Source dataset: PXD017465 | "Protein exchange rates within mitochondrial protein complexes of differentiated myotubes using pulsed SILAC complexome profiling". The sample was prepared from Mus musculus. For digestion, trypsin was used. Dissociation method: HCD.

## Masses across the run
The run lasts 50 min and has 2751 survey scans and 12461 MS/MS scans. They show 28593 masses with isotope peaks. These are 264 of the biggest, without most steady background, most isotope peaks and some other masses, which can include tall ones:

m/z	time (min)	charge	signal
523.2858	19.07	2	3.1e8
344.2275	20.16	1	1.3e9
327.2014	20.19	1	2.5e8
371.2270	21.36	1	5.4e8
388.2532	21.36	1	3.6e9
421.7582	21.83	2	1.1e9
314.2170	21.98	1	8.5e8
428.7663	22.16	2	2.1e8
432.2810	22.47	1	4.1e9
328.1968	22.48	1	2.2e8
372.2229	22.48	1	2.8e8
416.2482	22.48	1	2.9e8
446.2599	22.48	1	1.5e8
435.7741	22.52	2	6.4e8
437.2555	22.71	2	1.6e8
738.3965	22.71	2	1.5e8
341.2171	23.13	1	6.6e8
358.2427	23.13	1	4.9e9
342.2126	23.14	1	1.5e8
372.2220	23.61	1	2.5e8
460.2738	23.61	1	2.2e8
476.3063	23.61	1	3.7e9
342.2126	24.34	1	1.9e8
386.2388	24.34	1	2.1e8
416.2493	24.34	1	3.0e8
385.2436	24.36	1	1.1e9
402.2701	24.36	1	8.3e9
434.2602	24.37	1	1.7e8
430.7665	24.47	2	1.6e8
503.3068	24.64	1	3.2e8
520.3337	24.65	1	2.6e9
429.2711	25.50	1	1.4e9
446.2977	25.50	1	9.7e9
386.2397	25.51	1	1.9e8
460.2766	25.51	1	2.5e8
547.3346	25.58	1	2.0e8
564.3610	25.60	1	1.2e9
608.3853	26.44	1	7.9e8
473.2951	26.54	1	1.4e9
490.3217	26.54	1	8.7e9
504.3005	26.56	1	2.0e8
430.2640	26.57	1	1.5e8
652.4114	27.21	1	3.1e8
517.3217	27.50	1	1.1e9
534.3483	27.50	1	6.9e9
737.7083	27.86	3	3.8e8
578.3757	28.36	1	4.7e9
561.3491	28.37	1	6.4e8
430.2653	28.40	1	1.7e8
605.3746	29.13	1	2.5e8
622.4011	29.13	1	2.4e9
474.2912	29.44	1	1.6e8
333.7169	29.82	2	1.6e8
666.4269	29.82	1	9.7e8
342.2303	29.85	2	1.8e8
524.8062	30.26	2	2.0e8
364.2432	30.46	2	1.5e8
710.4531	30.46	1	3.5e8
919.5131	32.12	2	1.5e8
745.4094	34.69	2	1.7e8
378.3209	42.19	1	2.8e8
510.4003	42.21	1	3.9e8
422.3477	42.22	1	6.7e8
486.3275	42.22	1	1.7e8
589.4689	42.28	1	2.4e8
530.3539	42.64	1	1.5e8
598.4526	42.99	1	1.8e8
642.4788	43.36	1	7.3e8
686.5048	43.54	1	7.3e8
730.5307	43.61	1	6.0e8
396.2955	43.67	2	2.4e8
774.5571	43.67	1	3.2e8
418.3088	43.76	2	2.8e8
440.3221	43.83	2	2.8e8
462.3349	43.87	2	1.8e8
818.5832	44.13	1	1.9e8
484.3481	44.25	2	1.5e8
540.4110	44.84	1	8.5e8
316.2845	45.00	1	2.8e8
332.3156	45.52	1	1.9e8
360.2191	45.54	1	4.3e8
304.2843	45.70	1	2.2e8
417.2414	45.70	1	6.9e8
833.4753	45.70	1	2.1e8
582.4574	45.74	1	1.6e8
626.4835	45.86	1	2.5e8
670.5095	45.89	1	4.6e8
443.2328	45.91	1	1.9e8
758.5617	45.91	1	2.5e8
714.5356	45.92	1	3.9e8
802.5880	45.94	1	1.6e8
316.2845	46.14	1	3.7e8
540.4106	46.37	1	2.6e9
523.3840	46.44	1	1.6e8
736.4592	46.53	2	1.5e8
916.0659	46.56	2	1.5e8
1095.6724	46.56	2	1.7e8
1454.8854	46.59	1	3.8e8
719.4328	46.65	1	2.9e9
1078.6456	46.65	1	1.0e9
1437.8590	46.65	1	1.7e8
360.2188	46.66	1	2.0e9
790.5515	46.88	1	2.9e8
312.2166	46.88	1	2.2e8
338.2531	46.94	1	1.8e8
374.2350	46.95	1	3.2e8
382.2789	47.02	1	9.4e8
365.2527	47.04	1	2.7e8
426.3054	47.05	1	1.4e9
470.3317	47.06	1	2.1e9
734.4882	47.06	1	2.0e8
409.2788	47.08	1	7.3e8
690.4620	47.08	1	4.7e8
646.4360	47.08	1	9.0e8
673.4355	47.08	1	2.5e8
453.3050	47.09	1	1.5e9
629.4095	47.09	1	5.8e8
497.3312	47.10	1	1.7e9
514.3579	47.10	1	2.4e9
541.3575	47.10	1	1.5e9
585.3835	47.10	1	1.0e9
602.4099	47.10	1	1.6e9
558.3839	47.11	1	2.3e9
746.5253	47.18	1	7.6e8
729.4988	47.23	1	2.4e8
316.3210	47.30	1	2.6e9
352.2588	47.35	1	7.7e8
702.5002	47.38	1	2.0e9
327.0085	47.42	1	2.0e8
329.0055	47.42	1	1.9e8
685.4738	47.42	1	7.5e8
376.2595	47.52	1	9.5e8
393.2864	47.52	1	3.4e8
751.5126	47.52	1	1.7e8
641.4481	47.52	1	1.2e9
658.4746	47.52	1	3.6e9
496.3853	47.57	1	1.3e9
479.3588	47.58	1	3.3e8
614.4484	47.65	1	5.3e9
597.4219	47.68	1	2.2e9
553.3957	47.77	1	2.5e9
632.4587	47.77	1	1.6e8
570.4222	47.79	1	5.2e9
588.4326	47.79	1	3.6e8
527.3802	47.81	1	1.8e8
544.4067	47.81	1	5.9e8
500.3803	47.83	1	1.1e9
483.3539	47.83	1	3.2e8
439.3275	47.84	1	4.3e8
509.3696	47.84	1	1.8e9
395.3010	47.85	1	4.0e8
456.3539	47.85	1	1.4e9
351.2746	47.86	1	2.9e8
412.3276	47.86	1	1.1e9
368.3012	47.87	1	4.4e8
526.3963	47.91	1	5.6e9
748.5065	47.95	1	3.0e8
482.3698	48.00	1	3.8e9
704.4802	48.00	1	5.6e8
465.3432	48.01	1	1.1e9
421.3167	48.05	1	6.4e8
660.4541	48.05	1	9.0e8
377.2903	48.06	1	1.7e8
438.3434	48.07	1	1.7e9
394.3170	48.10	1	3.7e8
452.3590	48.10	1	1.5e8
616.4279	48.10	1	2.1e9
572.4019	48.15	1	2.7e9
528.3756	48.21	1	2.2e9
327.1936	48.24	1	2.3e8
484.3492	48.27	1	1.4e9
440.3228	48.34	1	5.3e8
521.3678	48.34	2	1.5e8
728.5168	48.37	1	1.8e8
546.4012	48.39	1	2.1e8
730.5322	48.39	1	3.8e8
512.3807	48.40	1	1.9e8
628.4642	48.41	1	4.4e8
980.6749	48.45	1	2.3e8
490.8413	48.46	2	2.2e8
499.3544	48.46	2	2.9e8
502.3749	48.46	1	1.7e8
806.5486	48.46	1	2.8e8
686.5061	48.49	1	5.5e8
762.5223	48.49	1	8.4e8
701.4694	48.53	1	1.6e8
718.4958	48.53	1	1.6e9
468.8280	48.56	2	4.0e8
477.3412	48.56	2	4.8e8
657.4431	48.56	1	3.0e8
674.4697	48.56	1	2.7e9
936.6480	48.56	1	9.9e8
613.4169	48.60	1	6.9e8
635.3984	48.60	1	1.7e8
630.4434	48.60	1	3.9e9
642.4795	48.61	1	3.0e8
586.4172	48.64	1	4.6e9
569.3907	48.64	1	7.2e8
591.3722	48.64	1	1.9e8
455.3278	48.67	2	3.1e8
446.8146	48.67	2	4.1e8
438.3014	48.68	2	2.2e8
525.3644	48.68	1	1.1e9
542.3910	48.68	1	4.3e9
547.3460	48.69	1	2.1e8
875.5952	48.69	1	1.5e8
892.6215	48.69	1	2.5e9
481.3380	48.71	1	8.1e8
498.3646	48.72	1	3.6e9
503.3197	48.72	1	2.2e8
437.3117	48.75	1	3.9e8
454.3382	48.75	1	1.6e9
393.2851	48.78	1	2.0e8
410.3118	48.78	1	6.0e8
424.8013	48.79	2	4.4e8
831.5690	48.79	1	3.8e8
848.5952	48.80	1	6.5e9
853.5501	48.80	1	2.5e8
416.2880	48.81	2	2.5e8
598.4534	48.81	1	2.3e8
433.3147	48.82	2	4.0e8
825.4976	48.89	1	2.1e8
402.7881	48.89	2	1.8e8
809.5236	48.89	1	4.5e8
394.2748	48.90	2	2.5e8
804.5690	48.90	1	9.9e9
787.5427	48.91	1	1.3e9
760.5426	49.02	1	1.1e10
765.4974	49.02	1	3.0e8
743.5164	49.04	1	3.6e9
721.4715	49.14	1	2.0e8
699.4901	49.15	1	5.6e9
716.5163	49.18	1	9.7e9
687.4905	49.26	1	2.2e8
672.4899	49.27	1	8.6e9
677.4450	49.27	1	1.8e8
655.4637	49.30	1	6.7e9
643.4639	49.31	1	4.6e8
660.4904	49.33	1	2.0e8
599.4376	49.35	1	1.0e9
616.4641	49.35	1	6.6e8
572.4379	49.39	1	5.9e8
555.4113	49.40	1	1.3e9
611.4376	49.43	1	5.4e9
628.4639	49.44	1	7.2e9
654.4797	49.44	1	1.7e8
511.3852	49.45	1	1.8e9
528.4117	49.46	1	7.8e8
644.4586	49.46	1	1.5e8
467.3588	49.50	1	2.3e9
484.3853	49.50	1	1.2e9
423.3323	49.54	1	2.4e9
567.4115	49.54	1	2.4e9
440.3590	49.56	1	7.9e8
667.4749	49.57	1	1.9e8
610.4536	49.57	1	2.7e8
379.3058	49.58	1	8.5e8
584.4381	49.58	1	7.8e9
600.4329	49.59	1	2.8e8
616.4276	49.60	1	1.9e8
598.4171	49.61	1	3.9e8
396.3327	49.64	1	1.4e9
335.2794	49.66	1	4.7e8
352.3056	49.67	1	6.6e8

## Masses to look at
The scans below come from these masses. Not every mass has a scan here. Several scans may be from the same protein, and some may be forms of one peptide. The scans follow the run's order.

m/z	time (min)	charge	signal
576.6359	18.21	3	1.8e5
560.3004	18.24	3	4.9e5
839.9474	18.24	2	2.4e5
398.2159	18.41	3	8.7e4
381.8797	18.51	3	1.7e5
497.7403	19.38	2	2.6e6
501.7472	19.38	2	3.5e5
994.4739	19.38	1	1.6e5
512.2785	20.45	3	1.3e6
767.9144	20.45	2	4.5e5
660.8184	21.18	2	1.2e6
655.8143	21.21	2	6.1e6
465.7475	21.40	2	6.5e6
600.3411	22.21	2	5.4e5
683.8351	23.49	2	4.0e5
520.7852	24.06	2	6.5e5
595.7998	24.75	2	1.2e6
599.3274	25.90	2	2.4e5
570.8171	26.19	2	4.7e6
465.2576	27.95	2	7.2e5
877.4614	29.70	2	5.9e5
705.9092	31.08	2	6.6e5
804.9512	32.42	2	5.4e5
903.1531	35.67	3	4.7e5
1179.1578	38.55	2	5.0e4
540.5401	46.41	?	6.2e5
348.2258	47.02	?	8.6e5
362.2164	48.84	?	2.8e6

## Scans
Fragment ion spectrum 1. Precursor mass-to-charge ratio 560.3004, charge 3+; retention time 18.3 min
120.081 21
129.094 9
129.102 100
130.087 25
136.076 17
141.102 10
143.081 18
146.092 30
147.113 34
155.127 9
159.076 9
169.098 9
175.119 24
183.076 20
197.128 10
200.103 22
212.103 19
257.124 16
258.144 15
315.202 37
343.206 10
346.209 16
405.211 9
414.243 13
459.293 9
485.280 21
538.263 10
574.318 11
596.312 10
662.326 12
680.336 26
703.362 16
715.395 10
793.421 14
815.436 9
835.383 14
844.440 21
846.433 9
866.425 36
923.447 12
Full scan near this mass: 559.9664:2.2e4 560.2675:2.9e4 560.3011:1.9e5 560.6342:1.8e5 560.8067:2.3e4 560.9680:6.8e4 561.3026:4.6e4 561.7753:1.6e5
Assignments:
- 155.127: y1
- 343.206: y3
- 414.243: y4
- 485.280: y5
- 815.436: y8
- 143.081: b2
- 680.336: b7
- 793.421: b8
- 596.312: y6-17
- 662.326: b7-18
- 703.362: b15-18^2+
Match: AALAHSEIATTQAASTK[Label:13C(6)15N(2)]
Reliability: 99%
From: Plectin (Plec, Q9QXS1)

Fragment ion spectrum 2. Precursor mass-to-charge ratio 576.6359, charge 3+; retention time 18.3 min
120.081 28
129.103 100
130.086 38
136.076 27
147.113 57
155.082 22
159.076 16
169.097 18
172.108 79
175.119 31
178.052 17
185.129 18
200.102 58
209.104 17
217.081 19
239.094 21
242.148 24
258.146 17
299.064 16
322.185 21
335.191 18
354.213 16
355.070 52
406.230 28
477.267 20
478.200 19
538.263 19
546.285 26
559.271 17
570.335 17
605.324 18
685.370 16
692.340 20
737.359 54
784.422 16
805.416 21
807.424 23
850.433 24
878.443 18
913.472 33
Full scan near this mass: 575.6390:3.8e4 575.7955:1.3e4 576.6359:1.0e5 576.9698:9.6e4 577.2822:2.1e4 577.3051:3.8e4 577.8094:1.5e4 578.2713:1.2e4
Assignments:
- 147.113: y1
- 335.191: y3
- 406.230: y4
- 477.267: y5
- 605.324: y6
- 807.424: y8
- 878.443: y9
- 200.102: b2
- 737.359: b7
- 850.433: b8
- 129.103: y1-18
- 130.086: y1-17
- 172.108: a2
- 322.185: internal LAH
Match: [Carbamidomethyl]-AALAHSEIATTQAASTK
Reliability: 70%
From: Plectin (Plec, Q9QXS1), if the peptide is right

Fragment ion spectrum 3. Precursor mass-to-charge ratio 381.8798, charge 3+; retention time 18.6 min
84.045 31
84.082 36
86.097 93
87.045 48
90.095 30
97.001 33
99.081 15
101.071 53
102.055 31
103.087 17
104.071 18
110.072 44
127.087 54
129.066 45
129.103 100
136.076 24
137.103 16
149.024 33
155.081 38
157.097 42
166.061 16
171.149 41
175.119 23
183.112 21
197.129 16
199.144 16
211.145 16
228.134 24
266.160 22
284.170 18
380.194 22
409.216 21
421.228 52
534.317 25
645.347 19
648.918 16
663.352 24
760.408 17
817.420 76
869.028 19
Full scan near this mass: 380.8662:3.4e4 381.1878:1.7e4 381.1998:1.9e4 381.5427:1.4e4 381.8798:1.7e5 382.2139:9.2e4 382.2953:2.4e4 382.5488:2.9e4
Assignments:
- 284.170: y2
- 421.228: y3
- 534.317: y4
- 663.352: y5
- 760.408: y6
- 409.216: y7^2+
- 129.066: b2
- 228.134: b3
- 266.160: y2-18
- 645.347: y5-18
- 101.071: a2
- 127.087: internal GP-28
- 129.103: internal GV-28
- 155.081: internal GP
- 157.097: internal GV
- 171.149: internal VV-28
- 199.144: internal VV
- 380.194: internal ELH
- 84.045: imm E-18
- 86.097: imm L/I
- 102.055: imm E
- 110.072: imm H
Match: AGVVGPELHEK[Label:13C(6)15N(2)]
Reliability: 99%
From: Plectin (Plec, Q9QXS1)

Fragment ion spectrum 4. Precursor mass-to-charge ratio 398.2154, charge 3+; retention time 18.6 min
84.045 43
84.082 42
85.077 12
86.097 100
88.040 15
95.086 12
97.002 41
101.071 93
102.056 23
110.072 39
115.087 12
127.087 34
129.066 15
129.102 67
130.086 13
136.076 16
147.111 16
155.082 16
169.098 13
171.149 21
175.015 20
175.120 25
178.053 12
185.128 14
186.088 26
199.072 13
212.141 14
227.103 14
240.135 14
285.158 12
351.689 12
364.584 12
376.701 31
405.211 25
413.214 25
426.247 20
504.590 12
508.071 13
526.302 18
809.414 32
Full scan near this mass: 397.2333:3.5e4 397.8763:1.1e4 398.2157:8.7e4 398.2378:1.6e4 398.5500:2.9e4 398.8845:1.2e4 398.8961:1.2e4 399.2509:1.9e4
Assignments:
- 147.111: y1
- 413.214: y3
- 526.302: y4
- 376.701: y6^2+
- 809.414: y7
- 405.211: y7^2+
- 129.066: b1
- 186.088: b2
- 285.158: b3
- 129.102: y1-18
- 130.086: y1-17
- 101.071: a1
- 127.087: internal GP-28
- 155.082: internal GP
- 227.103: internal PE
- 84.045: imm E-18
- 84.082: imm K-17
- 86.097: imm L/I
- 102.056: imm E
- 110.072: imm H
Match: [Carbamidomethyl]-AGVVGPELHEK
Reliability: 75%
From: Plectin (Plec, Q9QXS1), if the peptide is right

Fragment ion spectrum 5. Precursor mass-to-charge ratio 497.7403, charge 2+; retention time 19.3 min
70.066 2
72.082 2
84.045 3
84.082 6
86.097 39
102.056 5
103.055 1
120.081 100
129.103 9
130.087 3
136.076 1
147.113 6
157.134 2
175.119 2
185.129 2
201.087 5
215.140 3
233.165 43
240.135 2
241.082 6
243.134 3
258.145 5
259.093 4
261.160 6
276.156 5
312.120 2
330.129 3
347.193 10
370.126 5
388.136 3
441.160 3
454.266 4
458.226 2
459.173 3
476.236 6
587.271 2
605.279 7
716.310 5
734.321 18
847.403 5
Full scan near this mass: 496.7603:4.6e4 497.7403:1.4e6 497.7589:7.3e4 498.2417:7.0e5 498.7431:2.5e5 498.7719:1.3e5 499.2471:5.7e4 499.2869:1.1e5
Assignments:
- 147.113: y1
- 276.156: y2
- 347.193: y3
- 476.236: y4
- 605.279: y5
- 734.321: y6
- 847.403: y7
- 261.160: b2
- 129.103: y1-18
- 130.087: y1-17
- 258.145: y2-18
- 458.226: y4-18
- 587.271: y5-18
- 716.310: y6-18
- 233.165: a2
- 201.087: internal EA
- 215.140: internal LE-28
- 241.082: internal EE-18
- 243.134: internal LE
- 259.093: internal EE
- 312.120: internal EEA-18
- 330.129: internal EEA
- 370.126: internal EEE-18
- 388.136: internal EEE
- 459.173: internal EEEA
- 84.045: imm E-18
- 84.082: imm K-17
- 86.097: imm L/I
- 102.056: imm E
- 120.081: imm F
Match: FLEEEAEK
Reliability: 99%
From: Plectin (Plec, Q9QXS1)

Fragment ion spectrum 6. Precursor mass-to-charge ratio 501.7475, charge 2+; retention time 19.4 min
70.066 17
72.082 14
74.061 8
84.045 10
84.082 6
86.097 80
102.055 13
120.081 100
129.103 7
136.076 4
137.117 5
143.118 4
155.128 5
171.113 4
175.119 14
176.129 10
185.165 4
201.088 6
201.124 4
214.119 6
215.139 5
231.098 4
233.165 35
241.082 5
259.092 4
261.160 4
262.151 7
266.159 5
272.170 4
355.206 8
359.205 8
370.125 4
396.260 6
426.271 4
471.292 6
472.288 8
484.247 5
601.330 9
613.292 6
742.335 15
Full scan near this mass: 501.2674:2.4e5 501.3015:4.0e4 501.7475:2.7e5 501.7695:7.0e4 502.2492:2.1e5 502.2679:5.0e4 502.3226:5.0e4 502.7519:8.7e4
Compared with scan 5, the neutral mass is about 8.01 Da heavier. Shared peaks include that scan's b2. Shifted by that mass: scan 5's y1 to 155.128, y3 to 355.206, y4 to 484.247, y5 to 613.292, y6 to 742.335.
Assignments:
- 155.128: y1
- 355.206: y3
- 484.247: y4
- 613.292: y5
- 742.335: y6
- 261.160: b2
- 137.117: y1-18
- 266.159: y2-18
- 233.165: a2
- 201.088: internal EA
- 231.098: internal EE-28
- 241.082: internal EE-18
- 259.092: internal EE
- 84.045: imm E-18
- 86.097: imm L/I
- 102.055: imm E
- 120.081: imm F
Match: FLEEEAEK[Label:13C(6)15N(2)]
Reliability: 85%
From: Plectin (Plec, Q9QXS1)

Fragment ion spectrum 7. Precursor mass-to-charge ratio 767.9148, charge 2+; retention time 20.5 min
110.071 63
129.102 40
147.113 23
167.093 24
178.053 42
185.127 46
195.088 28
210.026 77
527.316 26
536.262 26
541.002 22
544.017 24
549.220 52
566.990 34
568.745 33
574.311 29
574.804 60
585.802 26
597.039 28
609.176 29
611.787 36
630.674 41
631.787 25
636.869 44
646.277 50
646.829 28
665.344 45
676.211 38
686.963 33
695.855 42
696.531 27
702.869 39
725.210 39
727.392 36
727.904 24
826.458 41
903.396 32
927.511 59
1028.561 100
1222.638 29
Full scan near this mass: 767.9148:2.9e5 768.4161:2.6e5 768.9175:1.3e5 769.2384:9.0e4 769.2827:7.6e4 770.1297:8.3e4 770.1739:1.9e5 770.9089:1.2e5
Assignments:
- 527.316: y4
- 727.392: y6
- 826.458: y7
- 927.511: y8
- 1028.561: y9
- 185.127: b2
- 1222.638: b12
- 574.311: y10-18^2+
- 574.804: y10-17^2+
- 110.071: imm H
Match: LAQGHTTVAELTQR[Label:13C(6)15N(4)]
Reliability: 99%
From: Plectin (Plec, Q9QXS1)

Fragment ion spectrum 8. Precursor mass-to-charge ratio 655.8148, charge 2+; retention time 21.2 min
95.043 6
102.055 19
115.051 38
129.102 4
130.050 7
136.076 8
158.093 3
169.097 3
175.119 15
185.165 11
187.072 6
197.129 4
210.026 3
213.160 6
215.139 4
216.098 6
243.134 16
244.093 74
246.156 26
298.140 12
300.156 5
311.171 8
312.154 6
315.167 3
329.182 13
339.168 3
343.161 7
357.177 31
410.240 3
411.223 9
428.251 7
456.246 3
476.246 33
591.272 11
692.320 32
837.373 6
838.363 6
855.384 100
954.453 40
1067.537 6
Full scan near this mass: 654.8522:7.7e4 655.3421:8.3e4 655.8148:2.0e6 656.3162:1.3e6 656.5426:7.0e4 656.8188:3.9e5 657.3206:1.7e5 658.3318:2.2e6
Assignments:
- 175.119: y1
- 246.156: y2
- 476.246: y4
- 591.272: y5
- 692.320: y6
- 855.384: y7
- 954.453: y8
- 1067.537: y9
- 115.051: b2
- 244.093: b3
- 357.177: b4
- 456.246: b5
- 158.093: y1-17
- 837.373: y7-18
- 838.363: y7-17
- 339.168: b4-18
- 216.098: a3
- 329.182: a4
- 428.251: a5
- 185.165: internal LV-28
- 187.072: internal GE
- 213.160: internal LV
- 215.139: internal EL-28
- 243.134: internal EL
- 300.156: internal GEL
- 102.055: imm E
- 136.076: imm Y
Match: GGELVYTDTEAR
Reliability: 99%
From: Plectin (Plec, Q9QXS1)

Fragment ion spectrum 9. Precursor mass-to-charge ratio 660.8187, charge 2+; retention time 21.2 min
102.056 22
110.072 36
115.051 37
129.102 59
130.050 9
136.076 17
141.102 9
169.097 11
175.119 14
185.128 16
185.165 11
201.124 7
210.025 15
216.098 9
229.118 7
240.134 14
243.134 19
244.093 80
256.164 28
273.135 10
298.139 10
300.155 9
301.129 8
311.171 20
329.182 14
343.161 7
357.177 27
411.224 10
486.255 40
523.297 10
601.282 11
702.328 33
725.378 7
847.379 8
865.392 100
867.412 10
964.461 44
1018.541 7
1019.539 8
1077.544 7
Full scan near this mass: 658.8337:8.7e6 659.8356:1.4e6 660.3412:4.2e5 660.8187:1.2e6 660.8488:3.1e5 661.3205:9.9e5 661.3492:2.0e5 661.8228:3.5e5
Relative to scan 8, this peptide measures about 10.01 Da heavier. Recurring here: that scan's b2, b3 and b4. Shifted by that mass: scan 8's y1 to 185.128, y2 to 256.164, y4 to 486.255, y5 to 601.282, y6 to 702.328.
Assignments:
- 185.128: y1
- 256.164: y2
- 486.255: y4
- 601.282: y5
- 702.328: y6
- 865.392: y7
- 964.461: y8
- 1077.544: y9
- 115.051: b2
- 244.093: b3
- 357.177: b4
- 847.379: y7-18
- 216.098: a3
- 329.182: a4
- 243.134: internal EL
- 300.155: internal GEL
- 102.056: imm E
- 136.076: imm Y
Match: GGELVYTDTEAR[Label:13C(6)15N(4)]
Reliability: 99%
From: Plectin (Plec, Q9QXS1)

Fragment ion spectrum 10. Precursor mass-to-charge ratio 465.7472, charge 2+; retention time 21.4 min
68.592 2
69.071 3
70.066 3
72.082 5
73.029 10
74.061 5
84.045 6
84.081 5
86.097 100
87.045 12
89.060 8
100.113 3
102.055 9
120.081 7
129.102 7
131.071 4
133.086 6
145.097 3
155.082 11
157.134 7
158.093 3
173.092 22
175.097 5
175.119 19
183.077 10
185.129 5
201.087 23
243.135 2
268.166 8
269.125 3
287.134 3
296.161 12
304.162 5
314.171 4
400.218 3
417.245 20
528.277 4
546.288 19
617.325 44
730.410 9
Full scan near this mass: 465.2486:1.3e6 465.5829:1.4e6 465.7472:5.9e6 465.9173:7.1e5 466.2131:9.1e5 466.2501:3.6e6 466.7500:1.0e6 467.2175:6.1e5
Assignments:
- 175.119: y1
- 304.162: y2
- 417.245: y3
- 546.288: y4
- 617.325: y5
- 730.410: y6
- 201.087: b2
- 314.171: b3
- 158.093: y1-17
- 287.134: y2-17
- 400.218: y3-17
- 528.277: y4-18
- 183.077: b2-18
- 296.161: b3-18
- 102.055: a1
- 173.092: a2
- 157.134: internal AI-28
- 185.129: internal AI
- 243.135: internal EL
- 84.045: imm E-18
- 86.097: imm L/I
Match: EAIAELER
Reliability: 99%
From: Plectin (Plec, Q9QXS1)

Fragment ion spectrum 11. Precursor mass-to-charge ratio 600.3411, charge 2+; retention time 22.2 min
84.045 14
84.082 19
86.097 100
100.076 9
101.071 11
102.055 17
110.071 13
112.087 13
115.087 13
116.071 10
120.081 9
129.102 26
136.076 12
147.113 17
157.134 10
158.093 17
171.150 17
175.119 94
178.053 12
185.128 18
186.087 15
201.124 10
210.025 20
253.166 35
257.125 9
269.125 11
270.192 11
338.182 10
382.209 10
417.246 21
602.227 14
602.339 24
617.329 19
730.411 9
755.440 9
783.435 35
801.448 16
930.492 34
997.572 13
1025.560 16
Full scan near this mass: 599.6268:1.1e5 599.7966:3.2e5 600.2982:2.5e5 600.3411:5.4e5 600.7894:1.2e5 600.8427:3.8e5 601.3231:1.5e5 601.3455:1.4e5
Against scan 10, this peptide measures about 269.19 Da heavier. Shared peaks include scan 10's y1, y3, y5 and y6.
Assignments:
- 175.119: y1
- 417.246: y3
- 617.329: y5
- 730.411: y6
- 801.448: y7
- 930.492: y8
- 270.192: b2
- 783.435: b7
- 1025.560: b9
- 158.093: y1-17
- 253.166: b2-17
- 382.209: b3-17
- 755.440: a7
- 997.572: a9
- 157.134: internal AI-28
- 185.128: internal AI
- 84.045: imm E-18
- 86.097: imm L/I
- 102.055: imm E
- 112.087: imm R-17
Match: LREAIAELER
Reliability: 99%
From: Plectin (Plec, Q9QXS1)

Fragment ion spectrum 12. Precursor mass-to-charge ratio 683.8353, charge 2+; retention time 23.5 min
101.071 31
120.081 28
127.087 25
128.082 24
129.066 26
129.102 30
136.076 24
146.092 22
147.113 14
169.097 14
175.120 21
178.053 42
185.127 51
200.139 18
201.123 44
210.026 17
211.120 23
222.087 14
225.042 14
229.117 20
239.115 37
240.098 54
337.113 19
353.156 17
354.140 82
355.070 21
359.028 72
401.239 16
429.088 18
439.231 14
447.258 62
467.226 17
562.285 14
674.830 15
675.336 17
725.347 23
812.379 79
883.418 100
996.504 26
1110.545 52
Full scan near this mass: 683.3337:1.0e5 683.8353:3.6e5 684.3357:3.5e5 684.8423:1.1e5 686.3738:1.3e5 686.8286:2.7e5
Assignments:
- 185.127: y1
- 447.258: y3
- 562.285: y4
- 725.347: y5
- 812.379: y6
- 883.418: y7
- 996.504: y8
- 1110.545: y9
- 239.115: b2-18
- 240.098: b2-17
- 353.156: b3-18
- 354.140: b3-17
- 467.226: b4-17
- 101.071: a1
- 674.830: prec-18^2+
- 136.076: imm Y
- 675.336: prec-18^2+ isotope
Match: QQNLASYDYVR[Label:13C(6)15N(4)]
Reliability: 99%
From: Plectin (Plec, Q9QXS1)

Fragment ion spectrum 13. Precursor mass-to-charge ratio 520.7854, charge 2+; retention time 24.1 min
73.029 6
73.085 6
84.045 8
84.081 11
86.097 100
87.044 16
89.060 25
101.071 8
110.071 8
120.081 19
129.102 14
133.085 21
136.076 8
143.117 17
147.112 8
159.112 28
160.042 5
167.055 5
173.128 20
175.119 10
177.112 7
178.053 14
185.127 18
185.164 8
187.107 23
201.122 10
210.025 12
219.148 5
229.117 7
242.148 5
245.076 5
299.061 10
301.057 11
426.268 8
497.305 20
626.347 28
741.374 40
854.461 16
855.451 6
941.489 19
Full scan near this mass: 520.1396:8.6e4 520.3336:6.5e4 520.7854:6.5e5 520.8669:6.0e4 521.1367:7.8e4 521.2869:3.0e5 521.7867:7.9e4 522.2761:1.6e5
Assignments:
- 185.127: y1
- 426.268: y3
- 497.305: y4
- 626.347: y5
- 741.374: y6
- 854.461: y7
- 941.489: y8
- 187.107: b2
- 159.112: a2
- 173.128: internal SL-28
- 201.122: internal SL
- 229.117: internal LD
- 242.148: internal LQ
- 245.076: internal DE
- 84.045: imm E-18
- 86.097: imm L/I
- 101.071: imm Q
Match: VSLDEALQR[Label:13C(6)15N(4)]
Reliability: 99%
From: Plectin (Plec, Q9QXS1)

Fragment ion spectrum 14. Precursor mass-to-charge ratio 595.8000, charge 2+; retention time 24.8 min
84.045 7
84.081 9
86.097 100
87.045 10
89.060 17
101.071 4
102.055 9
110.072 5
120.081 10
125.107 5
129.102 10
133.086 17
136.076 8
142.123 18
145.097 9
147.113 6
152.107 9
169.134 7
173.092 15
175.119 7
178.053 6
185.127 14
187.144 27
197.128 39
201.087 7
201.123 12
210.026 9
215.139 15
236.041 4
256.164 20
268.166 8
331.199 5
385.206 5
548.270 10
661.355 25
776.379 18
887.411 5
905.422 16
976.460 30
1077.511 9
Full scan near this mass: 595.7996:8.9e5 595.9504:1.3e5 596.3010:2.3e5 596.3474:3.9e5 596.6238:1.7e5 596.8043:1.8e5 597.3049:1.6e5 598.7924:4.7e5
Assignments:
- 185.127: y1
- 256.164: y2
- 385.206: y3
- 548.270: y4
- 661.355: y5
- 776.379: y6
- 905.422: y7
- 976.460: y8
- 1077.511: y9
- 215.139: b2
- 887.411: y7-18
- 197.128: b2-18
- 268.166: b3-18
- 187.144: a2
- 145.097: internal TA-28
- 173.092: internal TA
- 201.087: internal AE
- 84.045: imm E-18
- 86.097: imm L/I
- 102.055: imm E
- 136.076: imm Y
Match: LTAEDLYEAR[Label:13C(6)15N(4)]
Reliability: 99%
From: Plectin (Plec, Q9QXS1)

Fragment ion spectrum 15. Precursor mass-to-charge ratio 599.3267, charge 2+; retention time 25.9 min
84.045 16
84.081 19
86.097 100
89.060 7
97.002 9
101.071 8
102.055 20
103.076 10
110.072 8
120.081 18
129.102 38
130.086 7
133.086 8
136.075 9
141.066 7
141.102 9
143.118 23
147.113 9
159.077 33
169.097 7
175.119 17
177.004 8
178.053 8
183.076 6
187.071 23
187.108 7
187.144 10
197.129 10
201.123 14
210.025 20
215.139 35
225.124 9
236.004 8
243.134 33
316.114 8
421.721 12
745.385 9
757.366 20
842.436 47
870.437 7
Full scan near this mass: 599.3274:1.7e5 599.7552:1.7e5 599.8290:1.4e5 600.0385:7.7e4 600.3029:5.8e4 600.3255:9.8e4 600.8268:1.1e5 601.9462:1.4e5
Assignments:
- 175.119: y1
- 745.385: y6
- 842.436: y7
- 421.721: y7^2+
- 243.134: b2
- 225.124: b2-18
- 102.055: a1
- 215.139: a2
- 141.102: internal PA-28
- 169.097: internal PA
- 316.114: internal E[Carbamidomethyl]E
- 84.045: imm E-18
- 86.097: imm L/I
Match: ELIPAE[Carbamidomethyl]EALR
Reliability: 20%
Other possibilities: ELIPAEE[Carbamidomethyl]ALR, probability 20%
From: Plectin (Plec, Q9QXS1), if the peptide is right

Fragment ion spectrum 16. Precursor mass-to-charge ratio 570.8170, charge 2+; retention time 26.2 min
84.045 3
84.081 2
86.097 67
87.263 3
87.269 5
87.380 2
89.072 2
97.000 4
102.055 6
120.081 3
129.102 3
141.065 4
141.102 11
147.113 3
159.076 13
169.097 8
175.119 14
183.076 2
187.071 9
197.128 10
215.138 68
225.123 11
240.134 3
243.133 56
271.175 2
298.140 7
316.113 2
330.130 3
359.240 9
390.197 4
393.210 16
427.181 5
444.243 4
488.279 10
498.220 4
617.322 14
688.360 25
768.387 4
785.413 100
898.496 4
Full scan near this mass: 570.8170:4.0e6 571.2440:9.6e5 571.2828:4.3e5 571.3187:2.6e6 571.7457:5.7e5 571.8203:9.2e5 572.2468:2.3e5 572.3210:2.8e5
Assignments:
- 175.119: y1
- 359.240: y3
- 488.279: y4
- 617.322: y5
- 688.360: y6
- 785.413: y7
- 393.210: y7^2+
- 898.496: y8
- 243.133: b2
- 271.175: y2-17
- 768.387: y7-17
- 225.123: b2-18
- 102.055: a1
- 215.138: a2
- 141.102: internal PA-28
- 169.097: internal PA
- 298.140: internal PAE
- 330.130: internal AEE
- 427.181: internal PAEE
- 498.220: internal PAEEA
- 84.045: imm E-18
- 86.097: imm L/I
Match: ELIPAEEALR
Reliability: 99%
From: Plectin (Plec, Q9QXS1)

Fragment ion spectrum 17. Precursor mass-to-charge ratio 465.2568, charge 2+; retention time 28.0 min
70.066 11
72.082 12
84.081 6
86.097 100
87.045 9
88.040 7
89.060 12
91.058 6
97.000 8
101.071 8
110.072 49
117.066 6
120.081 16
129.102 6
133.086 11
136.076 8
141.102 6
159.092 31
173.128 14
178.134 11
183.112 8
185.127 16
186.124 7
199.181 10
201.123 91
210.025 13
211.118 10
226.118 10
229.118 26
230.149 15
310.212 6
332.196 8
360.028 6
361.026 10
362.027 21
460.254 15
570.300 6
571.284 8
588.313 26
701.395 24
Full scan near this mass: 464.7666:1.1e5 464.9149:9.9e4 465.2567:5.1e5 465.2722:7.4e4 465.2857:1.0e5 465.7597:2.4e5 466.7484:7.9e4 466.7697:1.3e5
Assignments:
- 185.127: y1
- 332.196: y2
- 460.254: y3
- 588.313: y4
- 701.395: y5
- 229.118: b2
- 570.300: y4-18
- 571.284: y4-17
- 88.040: a1
- 201.123: a2
- 86.097: imm L/I
- 101.071: imm Q
- 120.081: imm F
Match: DLLQQFR[Label:13C(6)15N(4)]
Reliability: 99%
From: Plectin (Plec, Q9QXS1)

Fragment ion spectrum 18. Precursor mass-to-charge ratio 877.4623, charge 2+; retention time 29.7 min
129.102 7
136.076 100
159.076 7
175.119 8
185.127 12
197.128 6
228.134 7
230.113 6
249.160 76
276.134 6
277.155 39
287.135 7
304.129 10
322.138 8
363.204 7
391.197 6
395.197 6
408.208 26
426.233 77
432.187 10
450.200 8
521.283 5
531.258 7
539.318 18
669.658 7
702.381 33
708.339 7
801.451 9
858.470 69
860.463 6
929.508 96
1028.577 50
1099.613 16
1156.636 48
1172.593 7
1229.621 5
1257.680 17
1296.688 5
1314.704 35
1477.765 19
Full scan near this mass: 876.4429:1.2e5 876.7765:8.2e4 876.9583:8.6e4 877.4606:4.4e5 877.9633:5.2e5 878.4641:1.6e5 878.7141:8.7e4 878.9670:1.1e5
Assignments:
- 185.127: y1
- 426.233: y4
- 539.318: y5
- 702.381: y6
- 801.451: y7
- 858.470: y8
- 929.508: y9
- 1028.577: y10
- 1099.613: y11
- 1156.636: y12
- 1257.680: y13
- 1314.704: y14
- 1477.765: y15
- 277.155: b2
- 1296.688: y14-18
- 708.339: b7-18
- 249.160: a2
- 159.076: internal GT
- 228.134: internal GAV
- 230.113: internal TGA
- 287.135: internal GTGA
- 304.129: internal YGT-18
- 322.138: internal YGT
- 391.197: internal AGVY
- 136.076: imm Y
Match: YLYGTGAVAGVYLPGSR[Label:13C(6)15N(4)]
Reliability: 99%
From: Plectin (Plec, Q9QXS1)

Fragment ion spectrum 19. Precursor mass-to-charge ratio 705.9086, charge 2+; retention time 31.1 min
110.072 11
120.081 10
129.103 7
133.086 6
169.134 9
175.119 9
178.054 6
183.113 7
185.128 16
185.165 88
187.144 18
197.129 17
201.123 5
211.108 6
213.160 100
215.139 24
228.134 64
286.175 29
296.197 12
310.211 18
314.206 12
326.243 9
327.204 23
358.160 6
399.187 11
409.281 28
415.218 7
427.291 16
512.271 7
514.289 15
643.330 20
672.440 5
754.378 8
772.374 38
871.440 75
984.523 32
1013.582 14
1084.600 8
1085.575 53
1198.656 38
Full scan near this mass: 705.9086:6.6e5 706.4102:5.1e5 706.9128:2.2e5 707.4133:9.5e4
Assignments:
- 185.128: y1
- 286.175: y2
- 415.218: y3
- 514.289: y4
- 643.330: y5
- 772.374: y6
- 871.440: y7
- 984.523: y8
- 1085.575: y9
- 1198.656: y10
- 213.160: b2
- 326.243: b3
- 427.291: b4
- 409.281: b4-18
- 185.165: a2
- 187.144: internal IT-28
- 197.129: internal IT-18
- 215.139: internal IT
- 296.197: internal VIT-18
- 314.206: internal VIT
- 358.160: internal VEE
Match: IVITIVEEVETR[Label:13C(6)15N(4)]
Reliability: 99%
From: Plectin (Plec, Q9QXS1)

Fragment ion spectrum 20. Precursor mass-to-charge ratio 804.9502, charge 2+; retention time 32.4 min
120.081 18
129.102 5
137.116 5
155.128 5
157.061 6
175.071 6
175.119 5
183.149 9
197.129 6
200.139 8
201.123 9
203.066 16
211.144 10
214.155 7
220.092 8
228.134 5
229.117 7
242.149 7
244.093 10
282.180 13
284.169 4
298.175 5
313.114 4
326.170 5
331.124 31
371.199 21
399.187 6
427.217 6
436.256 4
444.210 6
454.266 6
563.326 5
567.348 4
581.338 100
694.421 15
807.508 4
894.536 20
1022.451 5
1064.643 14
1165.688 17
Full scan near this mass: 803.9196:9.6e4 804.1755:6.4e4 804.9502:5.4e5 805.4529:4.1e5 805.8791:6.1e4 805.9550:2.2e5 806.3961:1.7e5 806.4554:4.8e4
Assignments:
- 155.128: y1
- 284.169: y2
- 371.199: y3
- 581.338: y5
- 694.421: y6
- 807.508: y7
- 894.536: y8
- 1064.643: y10
- 1165.688: y11
- 203.066: b2
- 331.124: b3
- 444.210: b4
- 137.116: y1-18
- 563.326: y5-18
- 313.114: b3-18
- 175.071: a2
- 183.149: internal LP-28
- 201.123: internal LS
- 211.144: internal LP
- 214.155: internal QL-28
- 242.149: internal QL
- 244.093: internal DQ
- 298.175: internal PLS
- 427.217: internal PLSE
Match: SDQLTGLSLLPLSEK[Label:13C(6)15N(2)]
Reliability: 99%
From: Plectin (Plec, Q9QXS1)

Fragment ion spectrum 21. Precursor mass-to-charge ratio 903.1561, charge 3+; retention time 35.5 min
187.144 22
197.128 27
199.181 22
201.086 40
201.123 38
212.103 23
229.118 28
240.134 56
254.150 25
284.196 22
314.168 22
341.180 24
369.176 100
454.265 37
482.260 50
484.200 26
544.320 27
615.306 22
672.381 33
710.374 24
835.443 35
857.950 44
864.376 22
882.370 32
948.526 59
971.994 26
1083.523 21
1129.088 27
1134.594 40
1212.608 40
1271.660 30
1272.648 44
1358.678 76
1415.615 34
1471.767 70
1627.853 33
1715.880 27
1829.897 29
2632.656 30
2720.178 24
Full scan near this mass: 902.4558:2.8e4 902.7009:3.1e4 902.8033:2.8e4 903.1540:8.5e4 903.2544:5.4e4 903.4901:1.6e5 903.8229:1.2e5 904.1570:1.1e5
Assignments:
- 544.320: y4
- 672.381: y5
- 835.443: y6
- 948.526: y7
- 1134.594: y8
- 1271.660: y9
- 1358.678: y10
- 1471.767: y11
- 1627.853: y13
- 857.950: y14^2+
- 1829.897: y15
- 971.994: y16^2+
- 284.196: b3
- 240.134: internal PAA
- 314.168: internal AEL
- 369.176: internal PAAE
- 482.260: internal PAAEL
Match: ALVPAAELLDSGVISHE[Carbamidomethyl]LYQQLQR
Reliability: 85%
From: Plectin (Plec, Q9QXS1)

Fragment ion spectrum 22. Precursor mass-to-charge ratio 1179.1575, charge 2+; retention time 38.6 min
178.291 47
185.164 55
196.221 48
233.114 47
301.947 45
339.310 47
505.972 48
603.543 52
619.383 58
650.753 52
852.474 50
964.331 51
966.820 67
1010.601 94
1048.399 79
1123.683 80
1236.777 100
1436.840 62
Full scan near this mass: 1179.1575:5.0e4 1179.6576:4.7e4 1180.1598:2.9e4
Assignments:
- 233.114: y2
- 1010.601: b10
- 1123.683: b11
- 1236.777: b12
- 1436.840: b14
Match: GLLRPSTATLLLEAQAATGFLVD
Reliability: 60%
From: Plectin (Plec, Q9QXS1), if the peptide is right

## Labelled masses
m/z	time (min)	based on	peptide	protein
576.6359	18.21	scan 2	[Carbamidomethyl]-AALAHSEIATTQAASTK (uncertain)	Plec, if the peptide is right
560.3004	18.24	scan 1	AALAHSEIATTQAASTK[Label:13C(6)15N(2)]	Plec
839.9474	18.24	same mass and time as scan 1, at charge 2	AALAHSEIATTQAASTK[Label:13C(6)15N(2)]	Plec
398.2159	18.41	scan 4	[Carbamidomethyl]-AGVVGPELHEK (uncertain)	Plec, if the peptide is right
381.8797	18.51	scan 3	AGVVGPELHEK[Label:13C(6)15N(2)]	Plec
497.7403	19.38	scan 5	FLEEEAEK	Plec
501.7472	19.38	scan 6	FLEEEAEK[Label:13C(6)15N(2)]	Plec
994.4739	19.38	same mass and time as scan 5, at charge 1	FLEEEAEK	Plec
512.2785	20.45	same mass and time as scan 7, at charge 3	LAQGHTTVAELTQR[Label:13C(6)15N(4)]	Plec
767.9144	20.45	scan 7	LAQGHTTVAELTQR[Label:13C(6)15N(4)]	Plec
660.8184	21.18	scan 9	GGELVYTDTEAR[Label:13C(6)15N(4)]	Plec
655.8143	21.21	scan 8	GGELVYTDTEAR	Plec
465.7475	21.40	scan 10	EAIAELER	Plec
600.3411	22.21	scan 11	LREAIAELER	Plec
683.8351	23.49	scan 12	QQNLASYDYVR[Label:13C(6)15N(4)]	Plec
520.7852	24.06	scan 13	VSLDEALQR[Label:13C(6)15N(4)]	Plec
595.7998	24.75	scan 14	LTAEDLYEAR[Label:13C(6)15N(4)]	Plec
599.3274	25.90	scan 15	ELIPAE[Carbamidomethyl]EALR (only a guess)	Plec, if the peptide is right
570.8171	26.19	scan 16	ELIPAEEALR	Plec
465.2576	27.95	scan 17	DLLQQFR[Label:13C(6)15N(4)]	Plec
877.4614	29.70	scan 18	YLYGTGAVAGVYLPGSR[Label:13C(6)15N(4)]	Plec
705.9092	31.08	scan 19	IVITIVEEVETR[Label:13C(6)15N(4)]	Plec
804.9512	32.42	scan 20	SDQLTGLSLLPLSEK[Label:13C(6)15N(2)]	Plec
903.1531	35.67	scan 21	ALVPAAELLDSGVISHE[Carbamidomethyl]LYQQLQR	Plec
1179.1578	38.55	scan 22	GLLRPSTATLLLEAQAATGFLVD (uncertain)	Plec, if the peptide is right
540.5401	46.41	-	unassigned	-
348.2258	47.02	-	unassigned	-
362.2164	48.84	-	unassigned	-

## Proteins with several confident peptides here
- Scans 1, 3, 5, 6, 7, 8, 9, 10, 11, 12, 13, 14, 16, 17, 18, 19, 20 and 21: 16 peptides of Plectin (Plec, Q9QXS1). These scans cover residues 2410-2417, 2593-2602, 2752-2768, 2816-2829, 3035-3046, 3084-3090, 3123-3146, 3345-3359, 3431-3442, 3559-3569, 3778-3788, 3791-3800, 3829-3845, 3933-3942 and 4550-4558 of its 4691 residues. Scans 2, 4, 15 and 22 may belong here too.